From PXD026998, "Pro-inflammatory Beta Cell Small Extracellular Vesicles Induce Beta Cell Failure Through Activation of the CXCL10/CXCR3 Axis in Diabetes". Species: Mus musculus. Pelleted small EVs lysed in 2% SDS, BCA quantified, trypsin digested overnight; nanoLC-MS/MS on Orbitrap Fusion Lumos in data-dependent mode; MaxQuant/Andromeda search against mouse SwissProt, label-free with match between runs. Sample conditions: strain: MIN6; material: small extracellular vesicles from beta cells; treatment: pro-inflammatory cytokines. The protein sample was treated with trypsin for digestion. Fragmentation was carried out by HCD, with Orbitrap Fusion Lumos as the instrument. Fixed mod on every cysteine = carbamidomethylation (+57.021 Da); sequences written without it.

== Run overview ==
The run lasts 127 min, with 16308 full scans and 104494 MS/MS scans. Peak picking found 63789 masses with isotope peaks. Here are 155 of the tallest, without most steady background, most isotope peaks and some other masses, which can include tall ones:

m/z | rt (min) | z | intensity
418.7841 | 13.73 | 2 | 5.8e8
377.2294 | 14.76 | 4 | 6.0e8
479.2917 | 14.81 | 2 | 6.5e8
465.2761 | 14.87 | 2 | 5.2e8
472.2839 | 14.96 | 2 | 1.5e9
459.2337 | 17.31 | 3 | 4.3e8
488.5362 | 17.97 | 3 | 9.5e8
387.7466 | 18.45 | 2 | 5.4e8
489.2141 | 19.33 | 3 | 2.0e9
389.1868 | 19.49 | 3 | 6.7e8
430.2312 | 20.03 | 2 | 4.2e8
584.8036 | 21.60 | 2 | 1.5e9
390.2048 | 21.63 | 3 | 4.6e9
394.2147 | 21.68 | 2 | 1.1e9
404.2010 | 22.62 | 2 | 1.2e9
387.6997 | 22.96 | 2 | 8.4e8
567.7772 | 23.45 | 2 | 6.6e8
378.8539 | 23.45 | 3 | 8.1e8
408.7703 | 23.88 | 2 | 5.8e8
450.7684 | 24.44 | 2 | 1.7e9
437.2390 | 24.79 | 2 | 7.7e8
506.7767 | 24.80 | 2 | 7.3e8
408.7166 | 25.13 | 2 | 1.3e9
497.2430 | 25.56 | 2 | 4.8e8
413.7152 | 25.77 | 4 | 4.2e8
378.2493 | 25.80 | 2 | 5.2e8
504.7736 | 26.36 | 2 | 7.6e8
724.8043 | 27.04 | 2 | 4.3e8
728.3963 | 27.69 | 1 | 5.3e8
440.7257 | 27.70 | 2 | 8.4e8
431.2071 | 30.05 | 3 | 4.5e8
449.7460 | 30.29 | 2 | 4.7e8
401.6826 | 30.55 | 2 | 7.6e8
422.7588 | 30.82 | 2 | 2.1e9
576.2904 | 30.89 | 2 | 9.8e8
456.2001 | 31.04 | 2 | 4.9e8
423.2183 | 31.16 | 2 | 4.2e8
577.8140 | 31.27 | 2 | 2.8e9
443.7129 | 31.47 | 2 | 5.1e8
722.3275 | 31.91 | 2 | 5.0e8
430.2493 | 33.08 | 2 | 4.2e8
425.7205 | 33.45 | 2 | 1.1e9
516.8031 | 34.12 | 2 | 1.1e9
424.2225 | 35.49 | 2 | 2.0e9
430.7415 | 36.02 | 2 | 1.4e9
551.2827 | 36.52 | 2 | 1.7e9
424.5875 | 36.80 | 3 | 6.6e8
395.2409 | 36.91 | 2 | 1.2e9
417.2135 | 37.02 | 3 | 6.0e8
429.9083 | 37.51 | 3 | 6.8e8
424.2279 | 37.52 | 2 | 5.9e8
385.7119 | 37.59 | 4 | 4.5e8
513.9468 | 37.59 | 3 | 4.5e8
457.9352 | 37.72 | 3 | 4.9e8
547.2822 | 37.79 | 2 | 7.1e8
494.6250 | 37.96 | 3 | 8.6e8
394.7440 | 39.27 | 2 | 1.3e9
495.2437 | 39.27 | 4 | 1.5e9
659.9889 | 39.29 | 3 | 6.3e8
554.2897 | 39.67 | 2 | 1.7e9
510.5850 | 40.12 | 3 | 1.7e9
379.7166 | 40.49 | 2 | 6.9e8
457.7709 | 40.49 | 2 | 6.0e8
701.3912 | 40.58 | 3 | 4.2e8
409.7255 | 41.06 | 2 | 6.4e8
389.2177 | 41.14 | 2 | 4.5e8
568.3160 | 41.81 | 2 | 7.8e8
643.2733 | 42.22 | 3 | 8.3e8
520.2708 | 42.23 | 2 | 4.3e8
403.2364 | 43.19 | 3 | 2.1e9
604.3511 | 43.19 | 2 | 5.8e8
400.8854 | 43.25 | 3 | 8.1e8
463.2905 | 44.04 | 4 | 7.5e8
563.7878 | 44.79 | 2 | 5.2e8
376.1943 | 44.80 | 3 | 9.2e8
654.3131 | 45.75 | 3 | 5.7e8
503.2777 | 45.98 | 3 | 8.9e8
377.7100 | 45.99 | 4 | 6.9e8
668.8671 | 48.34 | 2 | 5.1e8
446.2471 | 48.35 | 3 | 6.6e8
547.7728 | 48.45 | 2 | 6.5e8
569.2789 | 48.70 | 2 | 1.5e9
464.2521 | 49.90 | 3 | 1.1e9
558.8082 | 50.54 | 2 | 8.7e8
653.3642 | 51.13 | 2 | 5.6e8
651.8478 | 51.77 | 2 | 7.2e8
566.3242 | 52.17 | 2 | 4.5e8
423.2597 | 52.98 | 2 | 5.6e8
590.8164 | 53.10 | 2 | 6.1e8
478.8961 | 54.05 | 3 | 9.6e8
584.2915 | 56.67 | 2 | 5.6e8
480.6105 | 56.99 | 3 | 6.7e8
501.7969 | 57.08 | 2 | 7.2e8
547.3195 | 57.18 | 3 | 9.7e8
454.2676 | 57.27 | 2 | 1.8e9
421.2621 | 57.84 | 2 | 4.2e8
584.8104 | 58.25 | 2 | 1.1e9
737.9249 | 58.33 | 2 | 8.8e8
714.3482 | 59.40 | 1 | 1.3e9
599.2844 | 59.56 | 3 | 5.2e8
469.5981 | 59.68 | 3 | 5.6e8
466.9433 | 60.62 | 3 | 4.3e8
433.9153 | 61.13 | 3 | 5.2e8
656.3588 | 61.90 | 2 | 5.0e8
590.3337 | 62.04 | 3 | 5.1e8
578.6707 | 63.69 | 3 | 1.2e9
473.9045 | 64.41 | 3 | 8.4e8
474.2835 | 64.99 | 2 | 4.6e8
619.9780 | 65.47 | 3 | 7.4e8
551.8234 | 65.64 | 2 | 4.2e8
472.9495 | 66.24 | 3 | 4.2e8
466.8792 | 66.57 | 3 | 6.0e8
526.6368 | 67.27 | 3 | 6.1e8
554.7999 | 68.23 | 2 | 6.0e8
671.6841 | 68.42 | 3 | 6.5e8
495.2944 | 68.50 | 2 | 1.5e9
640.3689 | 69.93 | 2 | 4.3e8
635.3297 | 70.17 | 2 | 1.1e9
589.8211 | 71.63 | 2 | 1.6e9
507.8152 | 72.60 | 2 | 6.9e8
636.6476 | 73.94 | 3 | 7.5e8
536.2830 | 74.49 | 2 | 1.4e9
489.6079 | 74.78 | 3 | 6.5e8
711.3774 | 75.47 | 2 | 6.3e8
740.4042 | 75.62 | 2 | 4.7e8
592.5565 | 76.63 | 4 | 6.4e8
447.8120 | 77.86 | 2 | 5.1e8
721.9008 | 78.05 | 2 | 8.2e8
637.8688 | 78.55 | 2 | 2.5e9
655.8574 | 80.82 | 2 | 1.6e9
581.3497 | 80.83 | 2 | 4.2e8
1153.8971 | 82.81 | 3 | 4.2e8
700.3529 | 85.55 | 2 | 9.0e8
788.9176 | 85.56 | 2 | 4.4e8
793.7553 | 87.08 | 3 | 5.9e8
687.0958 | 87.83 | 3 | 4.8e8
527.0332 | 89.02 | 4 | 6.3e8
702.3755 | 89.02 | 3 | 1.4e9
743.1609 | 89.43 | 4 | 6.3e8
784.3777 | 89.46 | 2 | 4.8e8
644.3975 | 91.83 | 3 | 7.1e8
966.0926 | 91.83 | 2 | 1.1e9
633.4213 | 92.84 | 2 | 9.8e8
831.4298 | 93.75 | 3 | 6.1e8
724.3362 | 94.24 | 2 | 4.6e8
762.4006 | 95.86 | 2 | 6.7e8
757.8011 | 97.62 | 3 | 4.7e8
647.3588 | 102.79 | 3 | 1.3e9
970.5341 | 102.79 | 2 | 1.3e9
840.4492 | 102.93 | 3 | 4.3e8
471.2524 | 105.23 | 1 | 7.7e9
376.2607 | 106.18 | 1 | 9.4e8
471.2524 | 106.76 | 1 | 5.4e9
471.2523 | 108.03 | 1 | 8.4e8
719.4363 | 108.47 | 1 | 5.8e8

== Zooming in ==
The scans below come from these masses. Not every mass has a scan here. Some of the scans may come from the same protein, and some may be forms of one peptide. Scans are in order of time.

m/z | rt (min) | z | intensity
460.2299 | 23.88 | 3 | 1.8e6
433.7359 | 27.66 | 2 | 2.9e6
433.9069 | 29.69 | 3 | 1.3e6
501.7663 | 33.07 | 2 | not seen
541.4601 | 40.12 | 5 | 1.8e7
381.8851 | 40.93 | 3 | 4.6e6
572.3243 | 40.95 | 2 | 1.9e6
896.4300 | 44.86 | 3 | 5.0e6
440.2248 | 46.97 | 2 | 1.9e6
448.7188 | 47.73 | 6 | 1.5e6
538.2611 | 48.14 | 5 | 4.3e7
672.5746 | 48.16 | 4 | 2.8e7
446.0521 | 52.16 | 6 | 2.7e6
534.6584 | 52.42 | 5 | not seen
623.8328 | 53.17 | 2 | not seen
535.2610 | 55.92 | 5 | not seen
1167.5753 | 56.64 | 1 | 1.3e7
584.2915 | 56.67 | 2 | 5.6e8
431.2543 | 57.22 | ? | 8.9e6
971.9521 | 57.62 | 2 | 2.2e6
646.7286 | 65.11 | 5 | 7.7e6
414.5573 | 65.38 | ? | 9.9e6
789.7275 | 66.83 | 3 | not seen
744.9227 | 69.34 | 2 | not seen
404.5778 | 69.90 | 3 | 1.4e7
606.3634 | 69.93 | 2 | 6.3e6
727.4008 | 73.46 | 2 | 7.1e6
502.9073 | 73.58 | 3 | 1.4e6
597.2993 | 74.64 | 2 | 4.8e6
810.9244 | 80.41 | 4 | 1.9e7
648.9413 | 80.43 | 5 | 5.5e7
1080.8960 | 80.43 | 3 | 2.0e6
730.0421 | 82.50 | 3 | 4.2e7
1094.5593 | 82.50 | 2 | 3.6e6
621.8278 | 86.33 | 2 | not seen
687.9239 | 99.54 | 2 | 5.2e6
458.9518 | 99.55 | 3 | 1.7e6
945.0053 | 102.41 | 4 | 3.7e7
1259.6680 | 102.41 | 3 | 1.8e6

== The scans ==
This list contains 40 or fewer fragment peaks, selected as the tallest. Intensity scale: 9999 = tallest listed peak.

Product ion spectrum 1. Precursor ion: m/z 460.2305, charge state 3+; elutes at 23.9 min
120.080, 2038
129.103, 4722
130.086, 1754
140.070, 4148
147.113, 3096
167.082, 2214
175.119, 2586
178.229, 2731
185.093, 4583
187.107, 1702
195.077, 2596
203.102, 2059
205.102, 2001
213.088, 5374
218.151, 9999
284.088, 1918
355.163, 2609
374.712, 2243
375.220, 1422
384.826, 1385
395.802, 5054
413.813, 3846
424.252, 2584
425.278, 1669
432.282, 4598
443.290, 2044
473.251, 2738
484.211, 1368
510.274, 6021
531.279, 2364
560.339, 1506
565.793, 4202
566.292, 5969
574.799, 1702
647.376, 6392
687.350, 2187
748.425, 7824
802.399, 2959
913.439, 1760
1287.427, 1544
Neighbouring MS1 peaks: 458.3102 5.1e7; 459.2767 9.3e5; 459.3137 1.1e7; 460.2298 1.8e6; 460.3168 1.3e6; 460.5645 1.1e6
Peaks accounted for: {"147.113": "y1", "218.151": "y2", "560.339": "y5", "647.376": "y6", "748.425": "y7", "374.712": "y7²⁺", "424.252": "y8²⁺", "510.274": "y10²⁺", "574.799": "y11²⁺", "129.103": "y1-H2O", "130.086": "y1-NH3", "473.251": "y9-NH3²⁺", "565.793": "y11-H2O²⁺", "213.088": "b2-H2O", "203.102": "a2", "187.107": "SV internal"}
Leading candidate: ETEGDVTSVKDAK, 99%
Source protein: T-complex protein 1 subunit theta (Cct8, P42932)

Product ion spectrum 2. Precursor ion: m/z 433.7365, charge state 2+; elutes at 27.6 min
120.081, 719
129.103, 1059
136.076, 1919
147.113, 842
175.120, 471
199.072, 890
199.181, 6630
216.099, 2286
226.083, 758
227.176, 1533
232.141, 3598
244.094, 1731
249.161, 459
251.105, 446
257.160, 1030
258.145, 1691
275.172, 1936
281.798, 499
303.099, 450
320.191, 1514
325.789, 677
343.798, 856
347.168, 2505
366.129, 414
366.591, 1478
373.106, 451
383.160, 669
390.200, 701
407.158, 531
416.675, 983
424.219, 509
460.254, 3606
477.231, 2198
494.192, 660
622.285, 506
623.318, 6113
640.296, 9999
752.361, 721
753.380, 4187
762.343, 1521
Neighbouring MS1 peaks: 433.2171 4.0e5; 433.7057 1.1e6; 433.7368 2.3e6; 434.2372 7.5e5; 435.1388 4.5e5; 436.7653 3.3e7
Peaks accounted for: {"147.113": "y1", "275.172": "y2", "390.200": "y3", "477.231": "y4", "640.296": "y5", "753.380": "y6", "227.176": "b2", "129.103": "y1-H2O", "257.160": "y2-H2O", "258.145": "y2-NH3", "622.285": "y5-H2O", "199.181": "a2", "251.105": "YS internal", "366.129": "YSD internal", "494.192": "YSDQ internal", "136.076": "Y immonium"}
Leading candidate: ILYSDQK, 99%
Probable co-eluting peptide: NEYLDGR [z=2] - y1 175.120, y2 232.141, b2 244.094, y3 347.168, b3 407.158, y4 460.254, y5 623.318, y6 752.361

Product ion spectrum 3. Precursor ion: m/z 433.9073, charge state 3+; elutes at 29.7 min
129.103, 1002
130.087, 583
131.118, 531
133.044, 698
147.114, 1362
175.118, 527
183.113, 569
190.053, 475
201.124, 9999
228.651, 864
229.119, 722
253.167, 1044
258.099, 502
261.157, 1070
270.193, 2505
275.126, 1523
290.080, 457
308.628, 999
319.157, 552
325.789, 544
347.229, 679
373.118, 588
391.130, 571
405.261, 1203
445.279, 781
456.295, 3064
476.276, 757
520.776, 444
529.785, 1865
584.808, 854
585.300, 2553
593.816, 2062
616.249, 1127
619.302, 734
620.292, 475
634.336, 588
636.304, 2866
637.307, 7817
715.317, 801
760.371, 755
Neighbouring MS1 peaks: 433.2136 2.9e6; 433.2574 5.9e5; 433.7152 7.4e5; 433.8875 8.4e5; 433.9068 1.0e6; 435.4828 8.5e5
Peaks accounted for: {"147.114": "y1", "261.157": "y3", "445.279": "y5", "529.785": "y10²⁺", "593.816": "y11²⁺", "129.103": "y1-H2O", "130.087": "y1-NH3", "520.776": "y10-H2O²⁺", "584.808": "y11-H2O²⁺", "585.300": "y11-NH3²⁺"}
Leading candidate: IQENVRN(deam)AIGGK, 60% / IQEN(deam)VRNAIGGK, 20%
Localization is not certain.

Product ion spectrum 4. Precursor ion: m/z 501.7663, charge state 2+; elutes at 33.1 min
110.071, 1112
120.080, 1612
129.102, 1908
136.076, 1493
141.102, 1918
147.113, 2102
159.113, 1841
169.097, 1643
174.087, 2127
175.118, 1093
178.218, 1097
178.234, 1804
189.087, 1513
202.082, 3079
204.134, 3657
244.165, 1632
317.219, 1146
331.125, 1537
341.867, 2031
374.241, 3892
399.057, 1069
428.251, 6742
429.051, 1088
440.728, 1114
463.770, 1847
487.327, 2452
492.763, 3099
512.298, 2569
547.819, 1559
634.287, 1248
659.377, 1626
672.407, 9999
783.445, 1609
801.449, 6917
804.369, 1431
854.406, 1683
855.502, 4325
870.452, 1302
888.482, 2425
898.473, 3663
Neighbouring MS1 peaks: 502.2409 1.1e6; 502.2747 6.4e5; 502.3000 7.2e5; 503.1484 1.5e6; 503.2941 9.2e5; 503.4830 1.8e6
Peaks accounted for: {"147.113": "y1", "204.134": "y2", "317.219": "y3", "374.241": "y4", "487.327": "y5", "244.165": "y5²⁺", "672.407": "y7", "801.449": "y8", "888.482": "y9", "202.082": "b2", "331.125": "b3", "129.102": "y1-H2O", "783.445": "y8-H2O", "174.087": "a2", "492.763": "p-H2O²⁺"}
Leading candidate: NSEGQLGLGK, 99%
Source protein: E3 ISG15--protein ligase Herc6 (Herc6, F2Z461)

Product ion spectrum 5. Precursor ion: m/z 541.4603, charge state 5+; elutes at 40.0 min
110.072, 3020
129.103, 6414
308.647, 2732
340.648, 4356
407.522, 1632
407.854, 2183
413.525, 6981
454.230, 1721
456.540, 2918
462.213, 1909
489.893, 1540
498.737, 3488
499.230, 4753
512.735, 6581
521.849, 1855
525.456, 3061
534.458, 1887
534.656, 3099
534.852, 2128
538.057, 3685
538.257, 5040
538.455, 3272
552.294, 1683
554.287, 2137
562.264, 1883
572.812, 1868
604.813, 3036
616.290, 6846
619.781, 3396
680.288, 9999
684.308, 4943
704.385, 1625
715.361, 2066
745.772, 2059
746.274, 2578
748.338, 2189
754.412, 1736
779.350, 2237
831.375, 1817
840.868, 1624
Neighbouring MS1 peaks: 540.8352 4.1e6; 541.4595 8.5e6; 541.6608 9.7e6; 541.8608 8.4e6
Peaks accounted for: {"680.288": "y5", "340.648": "y5²⁺", "779.350": "y6", "454.230": "y7²⁺", "554.287": "y9²⁺", "604.813": "y10²⁺", "512.735": "b8²⁺", "562.264": "b9²⁺", "619.781": "b10²⁺", "413.525": "b10³⁺", "684.308": "b11²⁺", "456.540": "b11³⁺", "748.338": "b12²⁺", "499.230": "b12³⁺", "616.290": "y5-CH4SO", "308.647": "y5-CH4SO²⁺", "715.361": "y6-CH4SO", "572.812": "y10-CH4SO²⁺", "840.868": "b14-NH3²⁺", "538.057": "p-NH3⁵⁺", "110.072": "H immonium", "538.257": "p-NH3⁵⁺ 13C", "538.455": "p-NH3⁵⁺ 13C2"}
Leading candidate: HTTERDFHVDEQTTVKVPM(ox)M(ox)NR, 90%

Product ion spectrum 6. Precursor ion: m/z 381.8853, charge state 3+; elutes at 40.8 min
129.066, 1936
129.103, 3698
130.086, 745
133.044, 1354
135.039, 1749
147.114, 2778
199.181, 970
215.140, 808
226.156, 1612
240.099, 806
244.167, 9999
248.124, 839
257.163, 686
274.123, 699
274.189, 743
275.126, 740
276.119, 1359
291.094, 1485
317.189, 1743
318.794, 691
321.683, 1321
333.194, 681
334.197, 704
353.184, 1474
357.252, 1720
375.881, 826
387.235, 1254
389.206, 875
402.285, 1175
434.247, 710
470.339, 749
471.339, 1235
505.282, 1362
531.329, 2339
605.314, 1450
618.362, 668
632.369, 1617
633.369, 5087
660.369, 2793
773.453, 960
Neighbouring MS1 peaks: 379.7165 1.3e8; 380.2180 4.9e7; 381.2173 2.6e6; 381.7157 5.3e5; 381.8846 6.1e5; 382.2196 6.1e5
Peaks accounted for: {"147.114": "y1", "402.285": "y3", "531.329": "y4", "660.369": "y5", "773.453": "y6", "387.235": "y6²⁺", "129.103": "y1-H2O", "130.086": "y1-NH3", "257.163": "y4-H2O²⁺", "321.683": "y5-H2O²⁺", "240.099": "b2-H2O", "353.184": "b3-H2O", "375.881": "p-H2O³⁺"}
Leading candidate: QELLEEVRK, 99%

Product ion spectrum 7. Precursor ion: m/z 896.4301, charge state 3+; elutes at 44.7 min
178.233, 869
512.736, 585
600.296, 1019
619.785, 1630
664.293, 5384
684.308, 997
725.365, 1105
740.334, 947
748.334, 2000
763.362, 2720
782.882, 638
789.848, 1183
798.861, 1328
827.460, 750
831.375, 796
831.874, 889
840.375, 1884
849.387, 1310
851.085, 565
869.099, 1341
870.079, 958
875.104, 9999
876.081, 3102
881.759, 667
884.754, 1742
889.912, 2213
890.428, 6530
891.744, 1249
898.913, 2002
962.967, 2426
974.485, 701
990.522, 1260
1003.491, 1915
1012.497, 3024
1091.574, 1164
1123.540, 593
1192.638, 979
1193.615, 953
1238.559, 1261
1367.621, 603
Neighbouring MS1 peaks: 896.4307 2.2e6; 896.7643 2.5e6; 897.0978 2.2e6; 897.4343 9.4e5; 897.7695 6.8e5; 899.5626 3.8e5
Against scan 5, the neutral mass is about 16.00 Da lighter. The peaks in common include scan 5's b8²⁺, b10²⁺, b11²⁺ and b12²⁺. Shifted by that mass: that scan's y5 to 664.293, y6 to 763.362.
Peaks accounted for: {"664.293": "y5", "763.362": "y6", "990.522": "y8", "1091.574": "y9", "1192.638": "y10", "725.365": "y12²⁺", "782.882": "y13²⁺", "974.485": "y16²⁺", "740.334": "b6", "512.736": "b8²⁺", "1123.540": "b9", "1238.559": "b10", "619.785": "b10²⁺", "1367.621": "b11", "684.308": "b11²⁺", "748.334": "b12²⁺", "798.861": "b13²⁺", "849.387": "b14²⁺", "898.913": "b15²⁺", "962.967": "b16²⁺", "1012.497": "b17²⁺", "600.296": "y5-CH4SO", "827.460": "y7-CH4SO", "789.848": "b13-H2O²⁺", "840.375": "b14-H2O²⁺", "889.912": "b15-H2O²⁺", "1003.491": "b17-H2O²⁺", "875.104": "p-CH4SO³⁺", "890.428": "p-H2O³⁺"}
Leading candidate: HTTERDFHVDEQTTVKVPMM(ox)NR, 55% / HTTERDFHVDEQTTVKVPM(ox)MNR, 40%
Localization is not certain.

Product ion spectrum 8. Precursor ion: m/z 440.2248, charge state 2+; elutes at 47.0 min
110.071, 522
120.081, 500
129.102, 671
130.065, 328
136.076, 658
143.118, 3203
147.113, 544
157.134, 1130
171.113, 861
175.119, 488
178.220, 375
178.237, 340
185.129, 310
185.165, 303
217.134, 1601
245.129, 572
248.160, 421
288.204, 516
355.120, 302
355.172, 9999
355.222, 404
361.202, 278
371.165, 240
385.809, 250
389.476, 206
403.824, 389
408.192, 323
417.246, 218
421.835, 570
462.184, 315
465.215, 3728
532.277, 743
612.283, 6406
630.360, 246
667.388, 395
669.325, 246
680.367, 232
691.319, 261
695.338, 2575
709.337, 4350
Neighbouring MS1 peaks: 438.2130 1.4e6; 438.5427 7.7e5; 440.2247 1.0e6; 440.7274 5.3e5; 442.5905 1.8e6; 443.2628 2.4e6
Peaks accounted for: {"147.113": "y1", "248.160": "y2", "408.192": "y3", "465.215": "y4", "612.283": "y5", "709.337": "y6", "355.172": "y6²⁺", "171.113": "b2", "129.102": "y1-H2O", "691.319": "y6-H2O", "143.118": "a2", "217.134": "PF-CO internal", "245.129": "PF internal", "462.184": "PFGC internal", "120.081": "F immonium"}
Leading candidate: GLPFGCTK, 99%
Source protein: Heterogeneous nuclear ribonucleoprotein F (Hnrnpf, Q9Z2X1)

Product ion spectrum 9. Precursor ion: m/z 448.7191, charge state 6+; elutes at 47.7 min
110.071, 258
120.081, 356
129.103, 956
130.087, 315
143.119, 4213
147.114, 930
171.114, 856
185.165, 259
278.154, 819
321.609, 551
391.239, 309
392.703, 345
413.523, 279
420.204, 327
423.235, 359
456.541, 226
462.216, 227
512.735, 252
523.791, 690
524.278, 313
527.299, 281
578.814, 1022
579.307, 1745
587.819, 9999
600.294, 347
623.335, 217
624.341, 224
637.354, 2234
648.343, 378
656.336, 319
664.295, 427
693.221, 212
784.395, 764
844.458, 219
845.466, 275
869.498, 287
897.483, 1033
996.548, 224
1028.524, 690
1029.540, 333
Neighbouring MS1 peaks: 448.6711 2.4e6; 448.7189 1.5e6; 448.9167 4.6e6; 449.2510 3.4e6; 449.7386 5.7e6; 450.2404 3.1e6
Compared with scan 5, this peptide measures about 15.99 Da lighter. Shared peaks include scan 5's b8²⁺, b10³⁺ and b11³⁺. Moved by the same mass: scan 5's y5 to 664.295.
Peaks accounted for: {"420.204": "y3", "664.295": "y5", "512.735": "b8²⁺", "413.523": "b10³⁺", "456.541": "b11³⁺", "600.294": "y5-CH4SO", "587.819": "y10-H2O²⁺", "110.071": "H immonium", "120.081": "F immonium"}
Leading candidate: HTTERDFHVDEQTTVKVPM(ox)MNR, 55% / HTTERDFHVDEQTTVKVPMM(ox)NR, 5%
Localization is not certain.

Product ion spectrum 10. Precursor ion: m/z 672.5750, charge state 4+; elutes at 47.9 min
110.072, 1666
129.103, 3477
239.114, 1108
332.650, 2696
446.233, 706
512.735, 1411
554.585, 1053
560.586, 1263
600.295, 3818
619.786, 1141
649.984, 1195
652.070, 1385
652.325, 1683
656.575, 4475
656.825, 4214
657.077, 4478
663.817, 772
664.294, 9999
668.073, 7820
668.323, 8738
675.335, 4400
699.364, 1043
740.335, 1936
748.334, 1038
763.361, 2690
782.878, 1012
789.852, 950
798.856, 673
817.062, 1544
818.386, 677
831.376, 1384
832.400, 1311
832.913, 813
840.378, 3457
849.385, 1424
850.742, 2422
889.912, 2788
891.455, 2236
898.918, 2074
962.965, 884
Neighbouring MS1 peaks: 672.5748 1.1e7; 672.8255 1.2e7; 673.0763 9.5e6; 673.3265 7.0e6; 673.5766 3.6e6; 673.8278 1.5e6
Relative to scan 5, this peptide measures about 15.99 Da lighter. The peaks in common include scan 5's b8²⁺, b10²⁺ and b12²⁺. Shifted by that mass, divided by the ion's charge: that scan's y5 to 664.294, y5²⁺ to 332.650, y6 to 763.361, y7²⁺ to 446.233.
Peaks accounted for: {"664.294": "y5", "332.650": "y5²⁺", "763.361": "y6", "891.455": "y7", "446.233": "y7²⁺", "782.878": "y13²⁺", "649.984": "y16³⁺", "817.062": "y20³⁺", "850.742": "y21³⁺", "239.114": "b2", "740.335": "b6", "512.735": "b8²⁺", "619.786": "b10²⁺", "748.334": "b12²⁺", "798.856": "b13²⁺", "849.385": "b14²⁺", "898.918": "b15²⁺", "962.965": "b16²⁺", "675.335": "b17³⁺", "600.295": "y5-CH4SO", "699.364": "y6-CH4SO", "652.325": "y11-NH3²⁺", "789.852": "b13-H2O²⁺", "840.378": "b14-H2O²⁺", "889.912": "b15-H2O²⁺", "656.575": "p-CH4SO⁴⁺", "668.073": "p-H2O⁴⁺", "668.323": "p-NH3⁴⁺", "110.072": "H immonium", "656.825": "p-CH4SO⁴⁺ 13C", "657.077": "p-CH4SO⁴⁺ 13C2"}
Leading candidate: HTTERDFHVDEQTTVKVPMM(ox)NR, 60% / HTTERDFHVDEQTTVKVPM(ox)MNR, 40%
Localization is not certain.

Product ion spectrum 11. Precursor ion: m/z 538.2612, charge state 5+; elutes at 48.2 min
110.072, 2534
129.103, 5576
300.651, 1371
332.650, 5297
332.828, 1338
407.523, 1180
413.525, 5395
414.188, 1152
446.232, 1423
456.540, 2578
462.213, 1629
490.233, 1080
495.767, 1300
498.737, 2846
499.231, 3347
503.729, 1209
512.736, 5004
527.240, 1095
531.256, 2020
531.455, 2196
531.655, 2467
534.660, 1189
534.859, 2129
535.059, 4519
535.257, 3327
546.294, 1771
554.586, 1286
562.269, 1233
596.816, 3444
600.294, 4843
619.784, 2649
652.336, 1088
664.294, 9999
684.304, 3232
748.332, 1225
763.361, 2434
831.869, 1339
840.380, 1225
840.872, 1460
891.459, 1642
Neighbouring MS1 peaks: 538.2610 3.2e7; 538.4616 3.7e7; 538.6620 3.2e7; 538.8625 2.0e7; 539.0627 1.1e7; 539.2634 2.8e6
Compared with scan 5, this peptide measures about 16.00 Da lighter. Recurring here: scan 5's b8²⁺, b9²⁺, b10²⁺, b10³⁺, b11²⁺, b11³⁺, b12²⁺ and b12³⁺. Shifted by that mass, divided by the ion's charge: that scan's y5 to 664.294, y5²⁺ to 332.650, y6 to 763.361, y7²⁺ to 446.232, y9²⁺ to 546.294.
Peaks accounted for: {"664.294": "y5", "332.650": "y5²⁺", "763.361": "y6", "891.459": "y7", "446.232": "y7²⁺", "495.767": "y8²⁺", "546.294": "y9²⁺", "596.816": "y10²⁺", "512.736": "b8²⁺", "562.269": "b9²⁺", "619.784": "b10²⁺", "413.525": "b10³⁺", "684.304": "b11²⁺", "456.540": "b11³⁺", "748.332": "b12²⁺", "499.231": "b12³⁺", "600.294": "y5-CH4SO", "300.651": "y5-CH4SO²⁺", "652.336": "y11-NH3²⁺", "503.729": "b8-H2O²⁺", "840.380": "b14-H2O²⁺", "840.872": "b14-NH3²⁺", "534.660": "p-H2O⁵⁺", "534.859": "p-NH3⁵⁺", "110.072": "H immonium", "535.059": "p-NH3⁵⁺ 13C", "535.257": "p-NH3⁵⁺ 13C2"}
Leading candidate: HTTERDFHVDEQTTVKVPMM(ox)NR, 50% / HTTERDFHVDEQTTVKVPM(ox)MNR, 40%
Localization is not certain.

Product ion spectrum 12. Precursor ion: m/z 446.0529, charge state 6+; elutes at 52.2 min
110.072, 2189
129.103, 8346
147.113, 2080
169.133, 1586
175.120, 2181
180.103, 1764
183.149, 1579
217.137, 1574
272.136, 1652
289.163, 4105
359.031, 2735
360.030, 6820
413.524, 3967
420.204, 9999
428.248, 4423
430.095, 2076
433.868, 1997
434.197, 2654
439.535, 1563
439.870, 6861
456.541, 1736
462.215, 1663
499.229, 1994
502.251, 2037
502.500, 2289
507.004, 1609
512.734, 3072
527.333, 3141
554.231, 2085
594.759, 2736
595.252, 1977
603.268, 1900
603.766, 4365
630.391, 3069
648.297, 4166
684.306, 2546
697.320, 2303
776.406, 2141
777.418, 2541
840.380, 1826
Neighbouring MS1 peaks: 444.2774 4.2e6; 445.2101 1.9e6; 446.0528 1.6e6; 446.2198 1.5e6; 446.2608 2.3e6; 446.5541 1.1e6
Relative to scan 5, the neutral mass is about 31.99 Da lighter. The peaks in common include that scan's b8²⁺, b10³⁺, b11²⁺, b11³⁺ and b12³⁺. Moved by the same mass: scan 5's y5 to 648.297.
Peaks accounted for: {"175.120": "y1", "289.163": "y2", "420.204": "y3", "648.297": "y5", "512.734": "b8²⁺", "413.524": "b10³⁺", "684.306": "b11²⁺", "456.541": "b11³⁺", "499.229": "b12³⁺", "272.136": "y2-NH3", "840.380": "b14-H2O²⁺", "110.072": "H immonium"}
Leading candidate: HTTERDFHVDEQTTVKVPMMNR, 90%

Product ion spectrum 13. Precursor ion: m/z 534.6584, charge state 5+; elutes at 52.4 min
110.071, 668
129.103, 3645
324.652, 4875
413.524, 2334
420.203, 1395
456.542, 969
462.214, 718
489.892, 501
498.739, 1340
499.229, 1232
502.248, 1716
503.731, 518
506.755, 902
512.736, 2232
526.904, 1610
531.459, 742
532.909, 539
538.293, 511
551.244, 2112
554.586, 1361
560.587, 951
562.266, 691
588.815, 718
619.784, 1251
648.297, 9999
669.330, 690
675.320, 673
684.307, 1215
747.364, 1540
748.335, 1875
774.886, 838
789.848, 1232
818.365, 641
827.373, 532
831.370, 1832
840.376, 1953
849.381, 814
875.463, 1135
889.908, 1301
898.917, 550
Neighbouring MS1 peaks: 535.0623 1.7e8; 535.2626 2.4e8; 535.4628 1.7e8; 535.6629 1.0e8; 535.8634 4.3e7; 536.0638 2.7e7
Peaks accounted for: {"420.203": "y3", "512.736": "b8²⁺", "562.266": "b9²⁺", "619.784": "b10²⁺", "413.524": "b10³⁺", "684.307": "b11²⁺", "456.542": "b11³⁺", "748.335": "b12²⁺", "499.229": "b12³⁺", "789.848": "b13²⁺", "526.904": "b13³⁺", "840.376": "b14²⁺", "560.587": "b14³⁺", "889.908": "b15²⁺", "669.330": "b17³⁺", "503.731": "b8-H2O²⁺", "831.370": "b14-H2O²⁺", "110.071": "H immonium"}
Leading candidate: HTTERDFHVDEQT(-h2o)TVKVPM(ox)MNR, 25% / HTTERDFHVDEQTT(-h2o)VKVPM(ox)MNR, 5%
Localization is not certain.

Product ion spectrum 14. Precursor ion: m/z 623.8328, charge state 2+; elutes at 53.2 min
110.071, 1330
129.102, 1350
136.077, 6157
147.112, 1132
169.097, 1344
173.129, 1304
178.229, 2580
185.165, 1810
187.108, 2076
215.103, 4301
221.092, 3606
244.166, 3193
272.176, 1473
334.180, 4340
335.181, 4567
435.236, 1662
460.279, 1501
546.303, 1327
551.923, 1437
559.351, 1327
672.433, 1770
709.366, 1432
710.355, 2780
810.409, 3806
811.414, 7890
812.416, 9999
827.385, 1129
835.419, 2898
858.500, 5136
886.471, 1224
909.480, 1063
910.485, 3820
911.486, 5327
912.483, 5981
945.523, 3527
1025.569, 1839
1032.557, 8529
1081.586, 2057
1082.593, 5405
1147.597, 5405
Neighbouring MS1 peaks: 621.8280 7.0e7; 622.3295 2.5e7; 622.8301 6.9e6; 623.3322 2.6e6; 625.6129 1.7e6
Peaks accounted for: {"147.112": "y1", "460.279": "y4", "559.351": "y5", "672.433": "y6", "858.500": "y8", "945.523": "y9", "1032.557": "y10", "1147.597": "y11", "215.103": "b2", "129.102": "y1-H2O", "187.108": "a2"}
Leading candidate: VDSSGEIVELAK, 99%
Source protein: MYG1 exonuclease (Myg1, Q9JK81)

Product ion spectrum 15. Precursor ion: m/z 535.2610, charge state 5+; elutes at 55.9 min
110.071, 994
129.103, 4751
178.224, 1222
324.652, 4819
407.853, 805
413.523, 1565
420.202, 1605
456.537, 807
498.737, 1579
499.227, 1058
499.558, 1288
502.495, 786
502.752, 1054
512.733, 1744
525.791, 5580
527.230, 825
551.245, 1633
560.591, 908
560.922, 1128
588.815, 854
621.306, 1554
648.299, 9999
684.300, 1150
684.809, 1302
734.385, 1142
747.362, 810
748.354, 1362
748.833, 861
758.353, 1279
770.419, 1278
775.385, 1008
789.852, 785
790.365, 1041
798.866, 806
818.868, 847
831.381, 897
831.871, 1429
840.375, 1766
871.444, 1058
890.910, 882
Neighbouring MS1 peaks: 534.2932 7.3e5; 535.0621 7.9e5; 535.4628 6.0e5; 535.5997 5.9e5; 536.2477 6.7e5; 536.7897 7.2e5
Peaks accounted for: {"420.202": "y3", "551.245": "y4", "648.299": "y5", "324.652": "y5²⁺", "747.362": "y6", "588.815": "y10²⁺", "512.733": "b8²⁺", "413.523": "b10³⁺", "684.300": "b11²⁺", "456.537": "b11³⁺", "499.227": "b12³⁺", "798.866": "b13²⁺", "789.852": "b13-H2O²⁺", "840.375": "b14-H2O²⁺", "110.071": "H immonium", "499.558": "b12³⁺ 13C"}
Leading candidate: HTTERDFHVDEQTTVKVPMMNR at M+1, 80% / HTTERDFHVDEQ(deam)TTVKVPMMNR, 10%
The 1 Da shift has two readings: isotope or deamidation.

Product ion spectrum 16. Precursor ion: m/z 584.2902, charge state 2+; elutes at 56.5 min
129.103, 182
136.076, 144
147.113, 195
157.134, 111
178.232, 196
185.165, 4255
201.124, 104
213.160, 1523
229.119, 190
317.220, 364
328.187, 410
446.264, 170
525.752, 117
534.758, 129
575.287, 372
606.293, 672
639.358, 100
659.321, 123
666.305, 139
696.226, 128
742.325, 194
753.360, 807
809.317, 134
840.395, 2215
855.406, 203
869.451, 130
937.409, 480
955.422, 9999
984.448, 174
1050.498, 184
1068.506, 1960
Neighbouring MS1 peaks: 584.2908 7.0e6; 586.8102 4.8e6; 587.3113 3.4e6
Peaks accounted for: {"147.113": "y1", "317.220": "y3", "446.264": "y4", "606.293": "y5", "753.360": "y6", "840.395": "y7", "955.422": "y8", "1068.506": "y9", "534.758": "y9²⁺", "213.160": "b2", "328.187": "b3", "129.103": "y1-H2O", "937.409": "y8-H2O", "1050.498": "y9-H2O", "525.752": "y9-H2O²⁺", "185.165": "a2", "575.287": "p-H2O²⁺", "201.124": "LD-CO internal", "229.119": "LD internal"}
Leading candidate: VLDSFCEGLK, 99%

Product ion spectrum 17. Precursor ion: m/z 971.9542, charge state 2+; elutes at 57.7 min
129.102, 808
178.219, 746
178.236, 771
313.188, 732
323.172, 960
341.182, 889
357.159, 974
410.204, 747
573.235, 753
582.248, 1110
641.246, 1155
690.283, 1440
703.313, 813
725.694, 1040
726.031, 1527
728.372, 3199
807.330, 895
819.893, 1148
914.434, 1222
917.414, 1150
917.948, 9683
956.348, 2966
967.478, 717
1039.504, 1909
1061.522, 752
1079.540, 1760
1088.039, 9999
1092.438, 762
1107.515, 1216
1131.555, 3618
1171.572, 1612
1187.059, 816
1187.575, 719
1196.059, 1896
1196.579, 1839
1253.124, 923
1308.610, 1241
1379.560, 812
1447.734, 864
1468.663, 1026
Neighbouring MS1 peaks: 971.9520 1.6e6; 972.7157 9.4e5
Peaks accounted for: nothing assigned
Leading candidate: unknown

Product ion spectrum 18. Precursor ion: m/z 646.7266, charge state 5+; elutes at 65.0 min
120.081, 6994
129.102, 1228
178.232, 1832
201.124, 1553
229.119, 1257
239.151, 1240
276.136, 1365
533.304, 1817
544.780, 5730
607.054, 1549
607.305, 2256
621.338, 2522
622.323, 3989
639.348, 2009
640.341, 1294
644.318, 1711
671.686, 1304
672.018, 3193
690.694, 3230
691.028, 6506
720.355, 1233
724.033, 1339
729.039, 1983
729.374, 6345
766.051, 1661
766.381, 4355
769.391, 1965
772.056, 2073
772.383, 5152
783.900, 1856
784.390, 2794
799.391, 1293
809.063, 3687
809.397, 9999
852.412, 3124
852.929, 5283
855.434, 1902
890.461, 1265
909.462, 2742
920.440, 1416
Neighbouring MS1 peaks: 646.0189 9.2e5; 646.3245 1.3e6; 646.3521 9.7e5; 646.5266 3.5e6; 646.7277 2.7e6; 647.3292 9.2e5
Peaks accounted for: {"533.304": "y4", "783.900": "y13²⁺", "852.412": "y14²⁺", "671.686": "y17³⁺", "690.694": "y18³⁺", "729.039": "y19³⁺", "772.056": "y20³⁺", "920.440": "y24³⁺", "639.348": "b6", "129.102": "y1-H2O", "239.151": "b2-H2O", "621.338": "b6-H2O", "622.323": "b6-NH3", "769.391": "b7-NH3", "120.081": "F immonium", "672.018": "y17³⁺ 13C", "691.028": "y18³⁺ 13C", "729.374": "y19³⁺ 13C"}
Leading candidate: QKPDGIFQEDGPVIHQEMIGGFRDTREK at M+2, 85%

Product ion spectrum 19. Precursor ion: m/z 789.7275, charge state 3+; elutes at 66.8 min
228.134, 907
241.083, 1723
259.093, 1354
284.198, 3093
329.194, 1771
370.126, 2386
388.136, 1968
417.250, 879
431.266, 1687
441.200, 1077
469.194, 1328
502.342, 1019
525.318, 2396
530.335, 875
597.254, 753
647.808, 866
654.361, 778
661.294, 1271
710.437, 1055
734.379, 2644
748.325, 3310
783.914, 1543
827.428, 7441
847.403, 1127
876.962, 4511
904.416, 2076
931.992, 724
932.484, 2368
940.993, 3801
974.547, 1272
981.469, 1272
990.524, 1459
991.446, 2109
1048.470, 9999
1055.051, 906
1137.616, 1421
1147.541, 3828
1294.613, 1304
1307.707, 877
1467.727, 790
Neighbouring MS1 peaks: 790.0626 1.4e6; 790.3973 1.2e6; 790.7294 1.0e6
Peaks accounted for: {"329.194": "y3", "525.318": "y5", "710.437": "y7", "974.547": "y9", "1137.616": "y10", "1307.707": "y12", "654.361": "y12²⁺", "734.379": "y13²⁺", "783.914": "y14²⁺", "827.428": "y15²⁺", "876.962": "y16²⁺", "940.993": "y17²⁺", "990.524": "y18²⁺", "1055.051": "y19²⁺", "259.093": "b2", "388.136": "b3", "931.992": "y17-H2O²⁺", "932.484": "y17-NH3²⁺", "241.083": "b2-H2O", "370.126": "b3-H2O", "469.194": "b4-H2O", "597.254": "b5-H2O", "228.134": "VQ internal"}
Leading candidate: EEEVQVSVCGLYTYGKPVPGR, 99%

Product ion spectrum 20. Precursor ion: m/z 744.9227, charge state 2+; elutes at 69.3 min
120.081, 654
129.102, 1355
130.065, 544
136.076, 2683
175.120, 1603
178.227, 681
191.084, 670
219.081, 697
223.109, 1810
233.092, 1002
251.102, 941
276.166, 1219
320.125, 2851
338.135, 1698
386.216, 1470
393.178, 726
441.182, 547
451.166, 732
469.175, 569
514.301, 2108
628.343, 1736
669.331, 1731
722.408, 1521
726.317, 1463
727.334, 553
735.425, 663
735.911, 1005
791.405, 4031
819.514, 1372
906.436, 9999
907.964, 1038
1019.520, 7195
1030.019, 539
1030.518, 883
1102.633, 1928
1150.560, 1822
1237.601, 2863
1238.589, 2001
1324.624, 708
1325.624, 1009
Peaks accounted for: nothing assigned
Leading candidate: no reliable match

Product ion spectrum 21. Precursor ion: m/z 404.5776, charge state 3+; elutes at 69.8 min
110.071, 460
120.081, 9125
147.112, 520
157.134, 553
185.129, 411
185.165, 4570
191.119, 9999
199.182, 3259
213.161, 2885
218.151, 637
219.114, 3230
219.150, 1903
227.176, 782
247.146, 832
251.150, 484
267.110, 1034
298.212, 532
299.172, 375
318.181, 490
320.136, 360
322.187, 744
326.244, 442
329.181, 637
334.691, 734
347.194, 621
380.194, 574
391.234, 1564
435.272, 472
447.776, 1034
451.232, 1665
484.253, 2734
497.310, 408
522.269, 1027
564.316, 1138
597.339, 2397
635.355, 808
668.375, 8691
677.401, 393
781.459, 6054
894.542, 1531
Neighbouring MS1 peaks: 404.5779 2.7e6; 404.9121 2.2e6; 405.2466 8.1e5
Peaks accounted for: {"147.112": "y1", "218.151": "y2", "347.194": "y3", "484.253": "y4", "597.339": "y5", "299.172": "y5²⁺", "668.375": "y6", "334.691": "y6²⁺", "781.459": "y7", "391.234": "y7²⁺", "894.542": "y8", "447.776": "y8²⁺", "497.310": "y9²⁺", "219.114": "b2", "318.181": "b3", "329.181": "y3-H2O", "191.119": "a2", "157.134": "IA-CO internal", "185.129": "IA internal", "185.165": "VL-CO internal", "199.182": "LI-CO internal", "213.161": "VL internal", "219.150": "FV-CO internal", "227.176": "LI internal", "247.146": "FV internal", "251.150": "LH internal", "267.110": "HE internal", "298.212": "LIA internal", "322.187": "ALH internal", "326.244": "VLI internal", "380.194": "LHE internal", "435.272": "IALH internal", "451.232": "ALHE internal", "110.071": "H immonium", "120.081": "F immonium"}
Leading candidate: AFVLIALHEAK, 99%

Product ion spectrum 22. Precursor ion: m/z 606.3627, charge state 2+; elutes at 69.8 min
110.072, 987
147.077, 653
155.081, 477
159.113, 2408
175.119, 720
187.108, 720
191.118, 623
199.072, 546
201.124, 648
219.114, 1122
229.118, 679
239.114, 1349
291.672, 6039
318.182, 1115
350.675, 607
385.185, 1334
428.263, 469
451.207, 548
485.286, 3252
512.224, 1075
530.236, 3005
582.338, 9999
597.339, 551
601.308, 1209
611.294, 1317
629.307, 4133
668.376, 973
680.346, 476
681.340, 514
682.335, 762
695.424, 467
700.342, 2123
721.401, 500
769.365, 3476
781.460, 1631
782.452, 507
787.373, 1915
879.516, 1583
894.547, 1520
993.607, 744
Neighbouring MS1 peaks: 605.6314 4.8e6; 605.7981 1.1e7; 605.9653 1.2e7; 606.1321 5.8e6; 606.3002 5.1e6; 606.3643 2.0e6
Same neutral mass as scan 21, at another charge and at about the same time. Recurring here: scan 21's b2, b3, y5, y6, y7 and y8.
Peaks accounted for: {"597.339": "y5", "668.376": "y6", "781.460": "y7", "894.547": "y8", "993.607": "y9", "219.114": "b2", "318.182": "b3", "201.124": "y2-NH3", "191.118": "a2", "110.072": "H immonium"}
Leading candidate: AFVLIALHEAK, 99%

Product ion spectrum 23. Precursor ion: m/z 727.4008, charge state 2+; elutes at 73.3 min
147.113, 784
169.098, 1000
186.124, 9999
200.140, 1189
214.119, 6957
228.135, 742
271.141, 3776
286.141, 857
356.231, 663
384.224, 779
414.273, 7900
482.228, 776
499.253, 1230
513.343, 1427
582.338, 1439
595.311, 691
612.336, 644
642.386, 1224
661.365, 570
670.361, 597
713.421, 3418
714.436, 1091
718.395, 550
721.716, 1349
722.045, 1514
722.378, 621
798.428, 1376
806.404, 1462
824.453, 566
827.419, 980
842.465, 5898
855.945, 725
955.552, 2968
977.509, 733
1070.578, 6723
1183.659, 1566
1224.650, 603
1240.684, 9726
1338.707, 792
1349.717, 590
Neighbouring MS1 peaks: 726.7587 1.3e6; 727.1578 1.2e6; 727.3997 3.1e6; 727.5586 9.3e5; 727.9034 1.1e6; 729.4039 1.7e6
Peaks accounted for: {"147.113": "y1", "414.273": "y4", "513.343": "y5", "642.386": "y6", "713.421": "y7", "842.465": "y8", "955.552": "y9", "1070.578": "y10", "1183.659": "y11", "1240.684": "y12", "214.119": "b2", "271.141": "b3", "384.224": "b4", "499.253": "b5", "612.336": "b6", "824.453": "y8-H2O", "482.228": "b5-NH3", "595.311": "b6-NH3", "186.124": "a2", "356.231": "a4", "718.395": "p-H2O²⁺", "169.098": "PA internal", "286.141": "GLD internal"}
Leading candidate: NVGLDIEAEVPAVK, 99%
Source protein: T-complex protein 1 subunit theta (Cct8, P42932)

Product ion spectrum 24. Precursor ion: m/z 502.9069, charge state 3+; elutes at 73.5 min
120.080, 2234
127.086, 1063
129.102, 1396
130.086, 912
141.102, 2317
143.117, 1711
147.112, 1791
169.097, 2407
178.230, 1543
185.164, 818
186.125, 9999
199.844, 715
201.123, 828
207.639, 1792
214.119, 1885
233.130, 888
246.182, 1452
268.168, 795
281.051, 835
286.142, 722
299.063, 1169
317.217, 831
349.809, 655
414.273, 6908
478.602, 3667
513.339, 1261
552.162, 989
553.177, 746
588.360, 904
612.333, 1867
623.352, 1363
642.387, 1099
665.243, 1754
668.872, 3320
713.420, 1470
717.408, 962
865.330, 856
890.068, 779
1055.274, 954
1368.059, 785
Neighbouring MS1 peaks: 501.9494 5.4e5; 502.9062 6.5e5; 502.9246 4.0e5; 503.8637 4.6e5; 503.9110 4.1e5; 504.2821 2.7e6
Against scan 23, the neutral mass is about 52.91 Da heavier. Recurring here: that scan's b2, y1, y4, y5, y6 and y7. Moved by the same mass: scan 23's b5 to 552.162, b6 to 665.243.
Peaks accounted for: {"147.112": "y1", "246.182": "y2", "317.217": "y3", "414.273": "y4", "207.639": "y4²⁺", "513.339": "y5", "642.387": "y6", "713.420": "y7", "214.119": "b2", "552.162": "b5", "665.243": "b6", "865.330": "b8", "129.102": "y1-H2O", "130.086": "y1-NH3", "186.125": "a2", "141.102": "PA-CO internal", "169.097": "PA internal", "268.168": "VPA internal"}
Leading candidate: NVGLDIEAEVPAVK with an iron(III) ion in place of three protons (+52.911 Da) (unlocalised), 90%
Source protein: T-complex protein 1 subunit theta (Cct8, P42932)

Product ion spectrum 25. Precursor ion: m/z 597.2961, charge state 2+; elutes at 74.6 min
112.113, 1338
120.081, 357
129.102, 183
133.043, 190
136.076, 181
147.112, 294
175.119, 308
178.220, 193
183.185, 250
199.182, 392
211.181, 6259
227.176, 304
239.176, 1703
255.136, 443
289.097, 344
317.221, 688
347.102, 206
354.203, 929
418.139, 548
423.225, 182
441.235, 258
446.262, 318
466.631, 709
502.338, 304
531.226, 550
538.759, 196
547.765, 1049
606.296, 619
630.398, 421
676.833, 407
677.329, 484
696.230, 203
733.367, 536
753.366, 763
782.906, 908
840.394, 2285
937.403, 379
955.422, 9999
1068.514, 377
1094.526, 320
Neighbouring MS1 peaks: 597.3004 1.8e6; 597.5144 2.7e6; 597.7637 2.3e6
Peaks accounted for: {"147.112": "y1", "317.221": "y3", "446.262": "y4", "606.296": "y5", "753.366": "y6", "840.394": "y7", "955.422": "y8", "1068.514": "y9", "239.176": "b2", "354.203": "b3", "441.235": "b4", "129.102": "y1-H2O", "937.403": "y8-H2O", "423.225": "b4-H2O", "211.181": "a2", "347.102": "CEG internal", "120.081": "F immonium", "133.043": "C(cam) immonium"}
Leading candidate: (+26)-VLDSFCEGLK, 35%

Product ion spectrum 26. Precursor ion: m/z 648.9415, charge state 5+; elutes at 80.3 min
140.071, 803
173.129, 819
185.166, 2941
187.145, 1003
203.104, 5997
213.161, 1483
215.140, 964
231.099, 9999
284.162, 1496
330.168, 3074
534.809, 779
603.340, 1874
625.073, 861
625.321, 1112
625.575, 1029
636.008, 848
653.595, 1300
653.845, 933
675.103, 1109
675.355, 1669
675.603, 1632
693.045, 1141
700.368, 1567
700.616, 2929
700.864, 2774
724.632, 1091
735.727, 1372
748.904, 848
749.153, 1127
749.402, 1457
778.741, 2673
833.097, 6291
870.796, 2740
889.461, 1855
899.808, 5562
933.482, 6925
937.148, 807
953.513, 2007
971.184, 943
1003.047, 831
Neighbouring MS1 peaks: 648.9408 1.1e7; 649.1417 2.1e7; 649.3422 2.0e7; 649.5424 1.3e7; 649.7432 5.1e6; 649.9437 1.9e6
Peaks accounted for: {"534.809": "y8²⁺", "603.340": "y9²⁺", "889.461": "y14²⁺", "953.513": "y15²⁺", "636.008": "y15³⁺", "1003.047": "y16²⁺", "735.727": "y18³⁺", "778.741": "y19³⁺", "833.097": "y20³⁺", "870.796": "y21³⁺", "899.808": "y22³⁺", "933.482": "y23³⁺", "971.184": "y24³⁺", "231.099": "b2", "330.168": "b3", "203.104": "a2", "185.166": "VL-CO internal", "187.145": "LT-CO internal", "213.161": "VL internal", "215.140": "LT internal"}
Leading candidate: TEVLTSLYEEAVKEDNTIHWTRPQKPR, 99%

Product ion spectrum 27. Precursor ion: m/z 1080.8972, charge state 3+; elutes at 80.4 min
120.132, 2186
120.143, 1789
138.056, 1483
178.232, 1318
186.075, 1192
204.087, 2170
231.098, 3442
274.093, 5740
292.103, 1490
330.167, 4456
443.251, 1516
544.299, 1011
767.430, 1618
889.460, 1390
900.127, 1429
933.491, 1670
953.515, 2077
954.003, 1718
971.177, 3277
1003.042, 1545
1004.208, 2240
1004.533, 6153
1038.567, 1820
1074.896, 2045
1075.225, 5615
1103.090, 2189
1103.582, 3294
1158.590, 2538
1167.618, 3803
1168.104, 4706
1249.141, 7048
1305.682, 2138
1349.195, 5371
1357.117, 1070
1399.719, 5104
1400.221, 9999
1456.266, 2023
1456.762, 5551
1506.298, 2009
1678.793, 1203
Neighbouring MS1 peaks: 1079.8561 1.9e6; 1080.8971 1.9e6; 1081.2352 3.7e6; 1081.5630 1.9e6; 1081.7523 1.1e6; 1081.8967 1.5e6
The same neutral mass as scan 26, in a different charge state and at about the same time. Recurring here: that scan's b2, b3, y14²⁺, y15²⁺, y16²⁺ and y24³⁺.
Peaks accounted for: {"767.430": "y12²⁺", "889.460": "y14²⁺", "953.515": "y15²⁺", "1003.042": "y16²⁺", "1038.567": "y17²⁺", "1103.090": "y18²⁺", "1167.618": "y19²⁺", "1249.141": "y20²⁺", "1305.682": "y21²⁺", "1349.195": "y22²⁺", "1399.719": "y23²⁺", "1456.266": "y24²⁺", "971.177": "y24³⁺", "1004.208": "y25³⁺", "231.098": "b2", "330.167": "b3", "443.251": "b4", "544.299": "b5", "1158.590": "y19-H2O²⁺", "1074.896": "p-H2O³⁺", "1075.225": "p-NH3³⁺", "1400.221": "y23²⁺ 13C", "1456.762": "y24²⁺ 13C"}
Leading candidate: TEVLTSLYEEAVKEDNTIHWTRPQKPR, 99%

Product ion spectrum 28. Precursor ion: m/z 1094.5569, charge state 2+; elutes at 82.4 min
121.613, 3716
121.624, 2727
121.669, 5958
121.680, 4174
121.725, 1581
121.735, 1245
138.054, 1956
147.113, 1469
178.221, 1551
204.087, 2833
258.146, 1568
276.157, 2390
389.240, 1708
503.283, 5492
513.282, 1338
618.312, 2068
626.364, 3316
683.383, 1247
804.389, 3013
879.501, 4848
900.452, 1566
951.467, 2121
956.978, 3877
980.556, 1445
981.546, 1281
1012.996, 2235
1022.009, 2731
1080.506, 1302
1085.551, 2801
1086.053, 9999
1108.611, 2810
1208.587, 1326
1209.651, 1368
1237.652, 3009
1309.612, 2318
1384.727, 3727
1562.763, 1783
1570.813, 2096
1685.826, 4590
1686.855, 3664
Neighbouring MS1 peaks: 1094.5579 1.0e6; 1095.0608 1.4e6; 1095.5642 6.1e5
Peaks accounted for: {"147.113": "y1", "276.157": "y2", "389.240": "y3", "503.283": "y4", "618.312": "y5", "804.389": "y6", "951.467": "y7", "1080.506": "y8", "1309.612": "y10", "1562.763": "y13", "513.282": "b4", "626.364": "b5", "683.383": "b6", "879.501": "b8", "980.556": "b9", "1108.611": "b10", "1237.652": "b11", "1384.727": "b12", "1570.813": "b13", "1685.826": "b14", "900.452": "b15²⁺", "956.978": "b16²⁺", "258.146": "y2-H2O", "1012.996": "b17-NH3²⁺", "1085.551": "p-H2O²⁺", "1086.053": "p-NH3²⁺"}
Leading candidate: VREQLGPVTQEFWDNLEK, 99%

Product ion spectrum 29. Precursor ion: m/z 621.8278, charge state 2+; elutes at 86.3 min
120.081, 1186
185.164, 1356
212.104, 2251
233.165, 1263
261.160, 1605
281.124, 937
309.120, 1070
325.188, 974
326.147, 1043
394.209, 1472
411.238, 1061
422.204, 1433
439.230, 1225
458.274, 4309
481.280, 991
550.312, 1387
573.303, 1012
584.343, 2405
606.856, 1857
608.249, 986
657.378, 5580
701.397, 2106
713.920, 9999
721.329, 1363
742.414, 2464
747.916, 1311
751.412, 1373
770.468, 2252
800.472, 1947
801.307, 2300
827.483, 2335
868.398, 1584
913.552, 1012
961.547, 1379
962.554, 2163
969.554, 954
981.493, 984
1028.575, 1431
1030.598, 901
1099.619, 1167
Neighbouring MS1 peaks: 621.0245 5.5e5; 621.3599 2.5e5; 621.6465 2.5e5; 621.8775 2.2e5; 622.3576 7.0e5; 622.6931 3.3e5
Peaks accounted for: {"608.249": "y5", "721.329": "y6", "868.398": "y7", "981.493": "y8", "261.160": "b2", "233.165": "a2", "120.081": "F immonium"}
Leading candidate: FLLFLTGCDR at M+1, 80%
Source protein: E3 ISG15--protein ligase Herc6 (Herc6, F2Z461), if the peptide is right

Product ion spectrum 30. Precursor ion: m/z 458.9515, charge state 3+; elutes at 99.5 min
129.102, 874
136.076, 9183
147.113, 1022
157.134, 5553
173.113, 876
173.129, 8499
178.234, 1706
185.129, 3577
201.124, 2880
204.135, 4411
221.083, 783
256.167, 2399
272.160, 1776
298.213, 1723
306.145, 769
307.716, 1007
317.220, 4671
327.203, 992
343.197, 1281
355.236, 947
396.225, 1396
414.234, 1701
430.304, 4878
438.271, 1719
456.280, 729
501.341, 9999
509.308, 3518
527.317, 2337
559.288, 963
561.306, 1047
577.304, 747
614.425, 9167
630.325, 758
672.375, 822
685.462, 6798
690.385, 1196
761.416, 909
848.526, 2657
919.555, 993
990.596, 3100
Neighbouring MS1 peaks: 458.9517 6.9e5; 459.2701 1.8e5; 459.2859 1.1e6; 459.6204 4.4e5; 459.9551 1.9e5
Peaks accounted for: {"147.113": "y1", "204.135": "y2", "317.220": "y3", "430.304": "y4", "501.341": "y5", "614.425": "y6", "307.716": "y6²⁺", "685.462": "y7", "848.526": "y8", "919.555": "y9", "990.596": "y10", "201.124": "b2", "272.160": "b3", "456.280": "b5", "527.317": "b6", "690.385": "b7", "761.416": "b8", "129.102": "y1-H2O", "438.271": "b5-H2O", "509.308": "b6-H2O", "672.375": "b7-H2O", "173.129": "a2", "157.134": "AI-CO internal", "185.129": "AI internal", "256.167": "AIA internal", "298.213": "LAL internal", "306.145": "AAY internal", "327.203": "AIAA internal", "355.236": "VAIA internal", "136.076": "Y immonium"}
Leading candidate: TVAIAAYALALLGK, 99%

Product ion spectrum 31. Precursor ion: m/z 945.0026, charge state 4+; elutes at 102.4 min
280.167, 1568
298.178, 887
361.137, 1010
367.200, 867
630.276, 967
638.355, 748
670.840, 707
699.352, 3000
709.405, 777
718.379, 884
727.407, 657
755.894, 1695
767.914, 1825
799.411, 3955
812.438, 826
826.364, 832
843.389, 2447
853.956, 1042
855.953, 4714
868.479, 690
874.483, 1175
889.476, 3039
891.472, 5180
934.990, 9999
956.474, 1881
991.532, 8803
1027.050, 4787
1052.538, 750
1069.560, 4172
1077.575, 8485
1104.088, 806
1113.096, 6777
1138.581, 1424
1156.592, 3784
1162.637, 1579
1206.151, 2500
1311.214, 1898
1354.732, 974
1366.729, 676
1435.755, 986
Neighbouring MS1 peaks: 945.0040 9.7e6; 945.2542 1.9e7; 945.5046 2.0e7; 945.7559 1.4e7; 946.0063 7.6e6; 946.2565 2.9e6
Peaks accounted for: {"670.840": "y11²⁺", "699.352": "y12²⁺", "755.894": "y13²⁺", "799.411": "y14²⁺", "855.953": "y15²⁺", "891.472": "y16²⁺", "934.990": "y17²⁺", "991.532": "y18²⁺", "1027.050": "y19²⁺", "1077.575": "y20²⁺", "1113.096": "y21²⁺", "1162.637": "y22²⁺", "1206.151": "y23²⁺", "1311.214": "y25²⁺", "874.483": "y25³⁺", "1354.732": "y26²⁺", "361.137": "b4", "630.276": "b7", "843.389": "b9", "956.474": "b10", "1069.560": "b11", "1156.592": "b12", "1366.729": "b14", "1104.088": "y21-H2O²⁺", "826.364": "b9-NH3", "1052.538": "b11-NH3", "1138.581": "b12-H2O", "1435.755": "b15-H2O", "280.167": "LSP-H2O internal", "298.178": "LSP internal"}
Leading candidate: SGESPTANVLLSPLSVATALSALSLGAEQRTESNIHR, 99%

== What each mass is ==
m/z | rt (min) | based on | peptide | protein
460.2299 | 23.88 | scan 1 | ETEGDVTSVKDAK | Cct8
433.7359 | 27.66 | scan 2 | ILYSDQK | -
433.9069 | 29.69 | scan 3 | IQENVRN(deam)AIGGK (uncertain) | -
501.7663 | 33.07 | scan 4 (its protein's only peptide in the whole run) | NSEGQLGLGK | Herc6 (rests on one peptide)
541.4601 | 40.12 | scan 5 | HTTERDFHVDEQTTVKVPM(ox)M(ox)NR | -
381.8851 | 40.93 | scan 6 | QELLEEVRK | -
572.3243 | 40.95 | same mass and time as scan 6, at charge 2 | QELLEEVRK | -
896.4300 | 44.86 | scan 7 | HTTERDFHVDEQTTVKVPMM(ox)NR (site uncertain) | -
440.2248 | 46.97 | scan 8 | GLPFGCTK | Hnrnpf
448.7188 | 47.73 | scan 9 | HTTERDFHVDEQTTVKVPM(ox)MNR (uncertain) | -
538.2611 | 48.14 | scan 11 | HTTERDFHVDEQTTVKVPMM(ox)NR (site uncertain) | -
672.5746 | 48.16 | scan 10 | HTTERDFHVDEQTTVKVPMM(ox)NR (site uncertain) | -
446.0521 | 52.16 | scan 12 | HTTERDFHVDEQTTVKVPMMNR | -
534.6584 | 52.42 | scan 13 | HTTERDFHVDEQT(-h2o)TVKVPM(ox)MNR (only a guess) | -
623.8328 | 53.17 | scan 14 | VDSSGEIVELAK | Myg1
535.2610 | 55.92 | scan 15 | HTTERDFHVDEQTTVKVPMMNR at M+1 (uncertain) | -
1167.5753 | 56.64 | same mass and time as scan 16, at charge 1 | VLDSFCEGLK | -
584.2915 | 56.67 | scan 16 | VLDSFCEGLK | -
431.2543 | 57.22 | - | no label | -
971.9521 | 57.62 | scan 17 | no label | -
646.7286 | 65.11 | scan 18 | QKPDGIFQEDGPVIHQEMIGGFRDTREK at M+2 | -
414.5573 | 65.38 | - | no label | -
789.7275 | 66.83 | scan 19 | EEEVQVSVCGLYTYGKPVPGR | -
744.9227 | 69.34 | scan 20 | no label | -
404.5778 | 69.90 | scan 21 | AFVLIALHEAK | -
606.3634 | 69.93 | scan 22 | AFVLIALHEAK | -
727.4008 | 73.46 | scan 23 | NVGLDIEAEVPAVK | Cct8
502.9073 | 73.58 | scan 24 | NVGLDIEAEVPAVK with an iron(III) ion in place of three protons (+52.911 Da) (unlocalised) | Cct8
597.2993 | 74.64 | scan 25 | (+26)-VLDSFCEGLK (only a guess) | -
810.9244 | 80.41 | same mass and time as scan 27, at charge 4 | TEVLTSLYEEAVKEDNTIHWTRPQKPR | -
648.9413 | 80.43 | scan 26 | TEVLTSLYEEAVKEDNTIHWTRPQKPR | -
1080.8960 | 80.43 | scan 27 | TEVLTSLYEEAVKEDNTIHWTRPQKPR | -
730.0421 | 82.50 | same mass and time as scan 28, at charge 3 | VREQLGPVTQEFWDNLEK | -
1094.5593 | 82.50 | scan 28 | VREQLGPVTQEFWDNLEK | -
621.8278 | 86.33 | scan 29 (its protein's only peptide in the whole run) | FLLFLTGCDR at M+1 (uncertain) | Herc6, if the peptide is right (rests on one peptide)
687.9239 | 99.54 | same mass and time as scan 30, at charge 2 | TVAIAAYALALLGK | -
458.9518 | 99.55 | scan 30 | TVAIAAYALALLGK | -
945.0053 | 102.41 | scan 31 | SGESPTANVLLSPLSVATALSALSLGAEQRTESNIHR | -
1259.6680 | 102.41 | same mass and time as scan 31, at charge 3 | SGESPTANVLLSPLSVATALSALSLGAEQRTESNIHR | -

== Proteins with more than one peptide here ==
- Scans 1, 23 and 24: 2 peptides of T-complex protein 1 subunit theta (Cct8, P42932). These scans cover residues 226-238 and 477-490 of its 548 residues.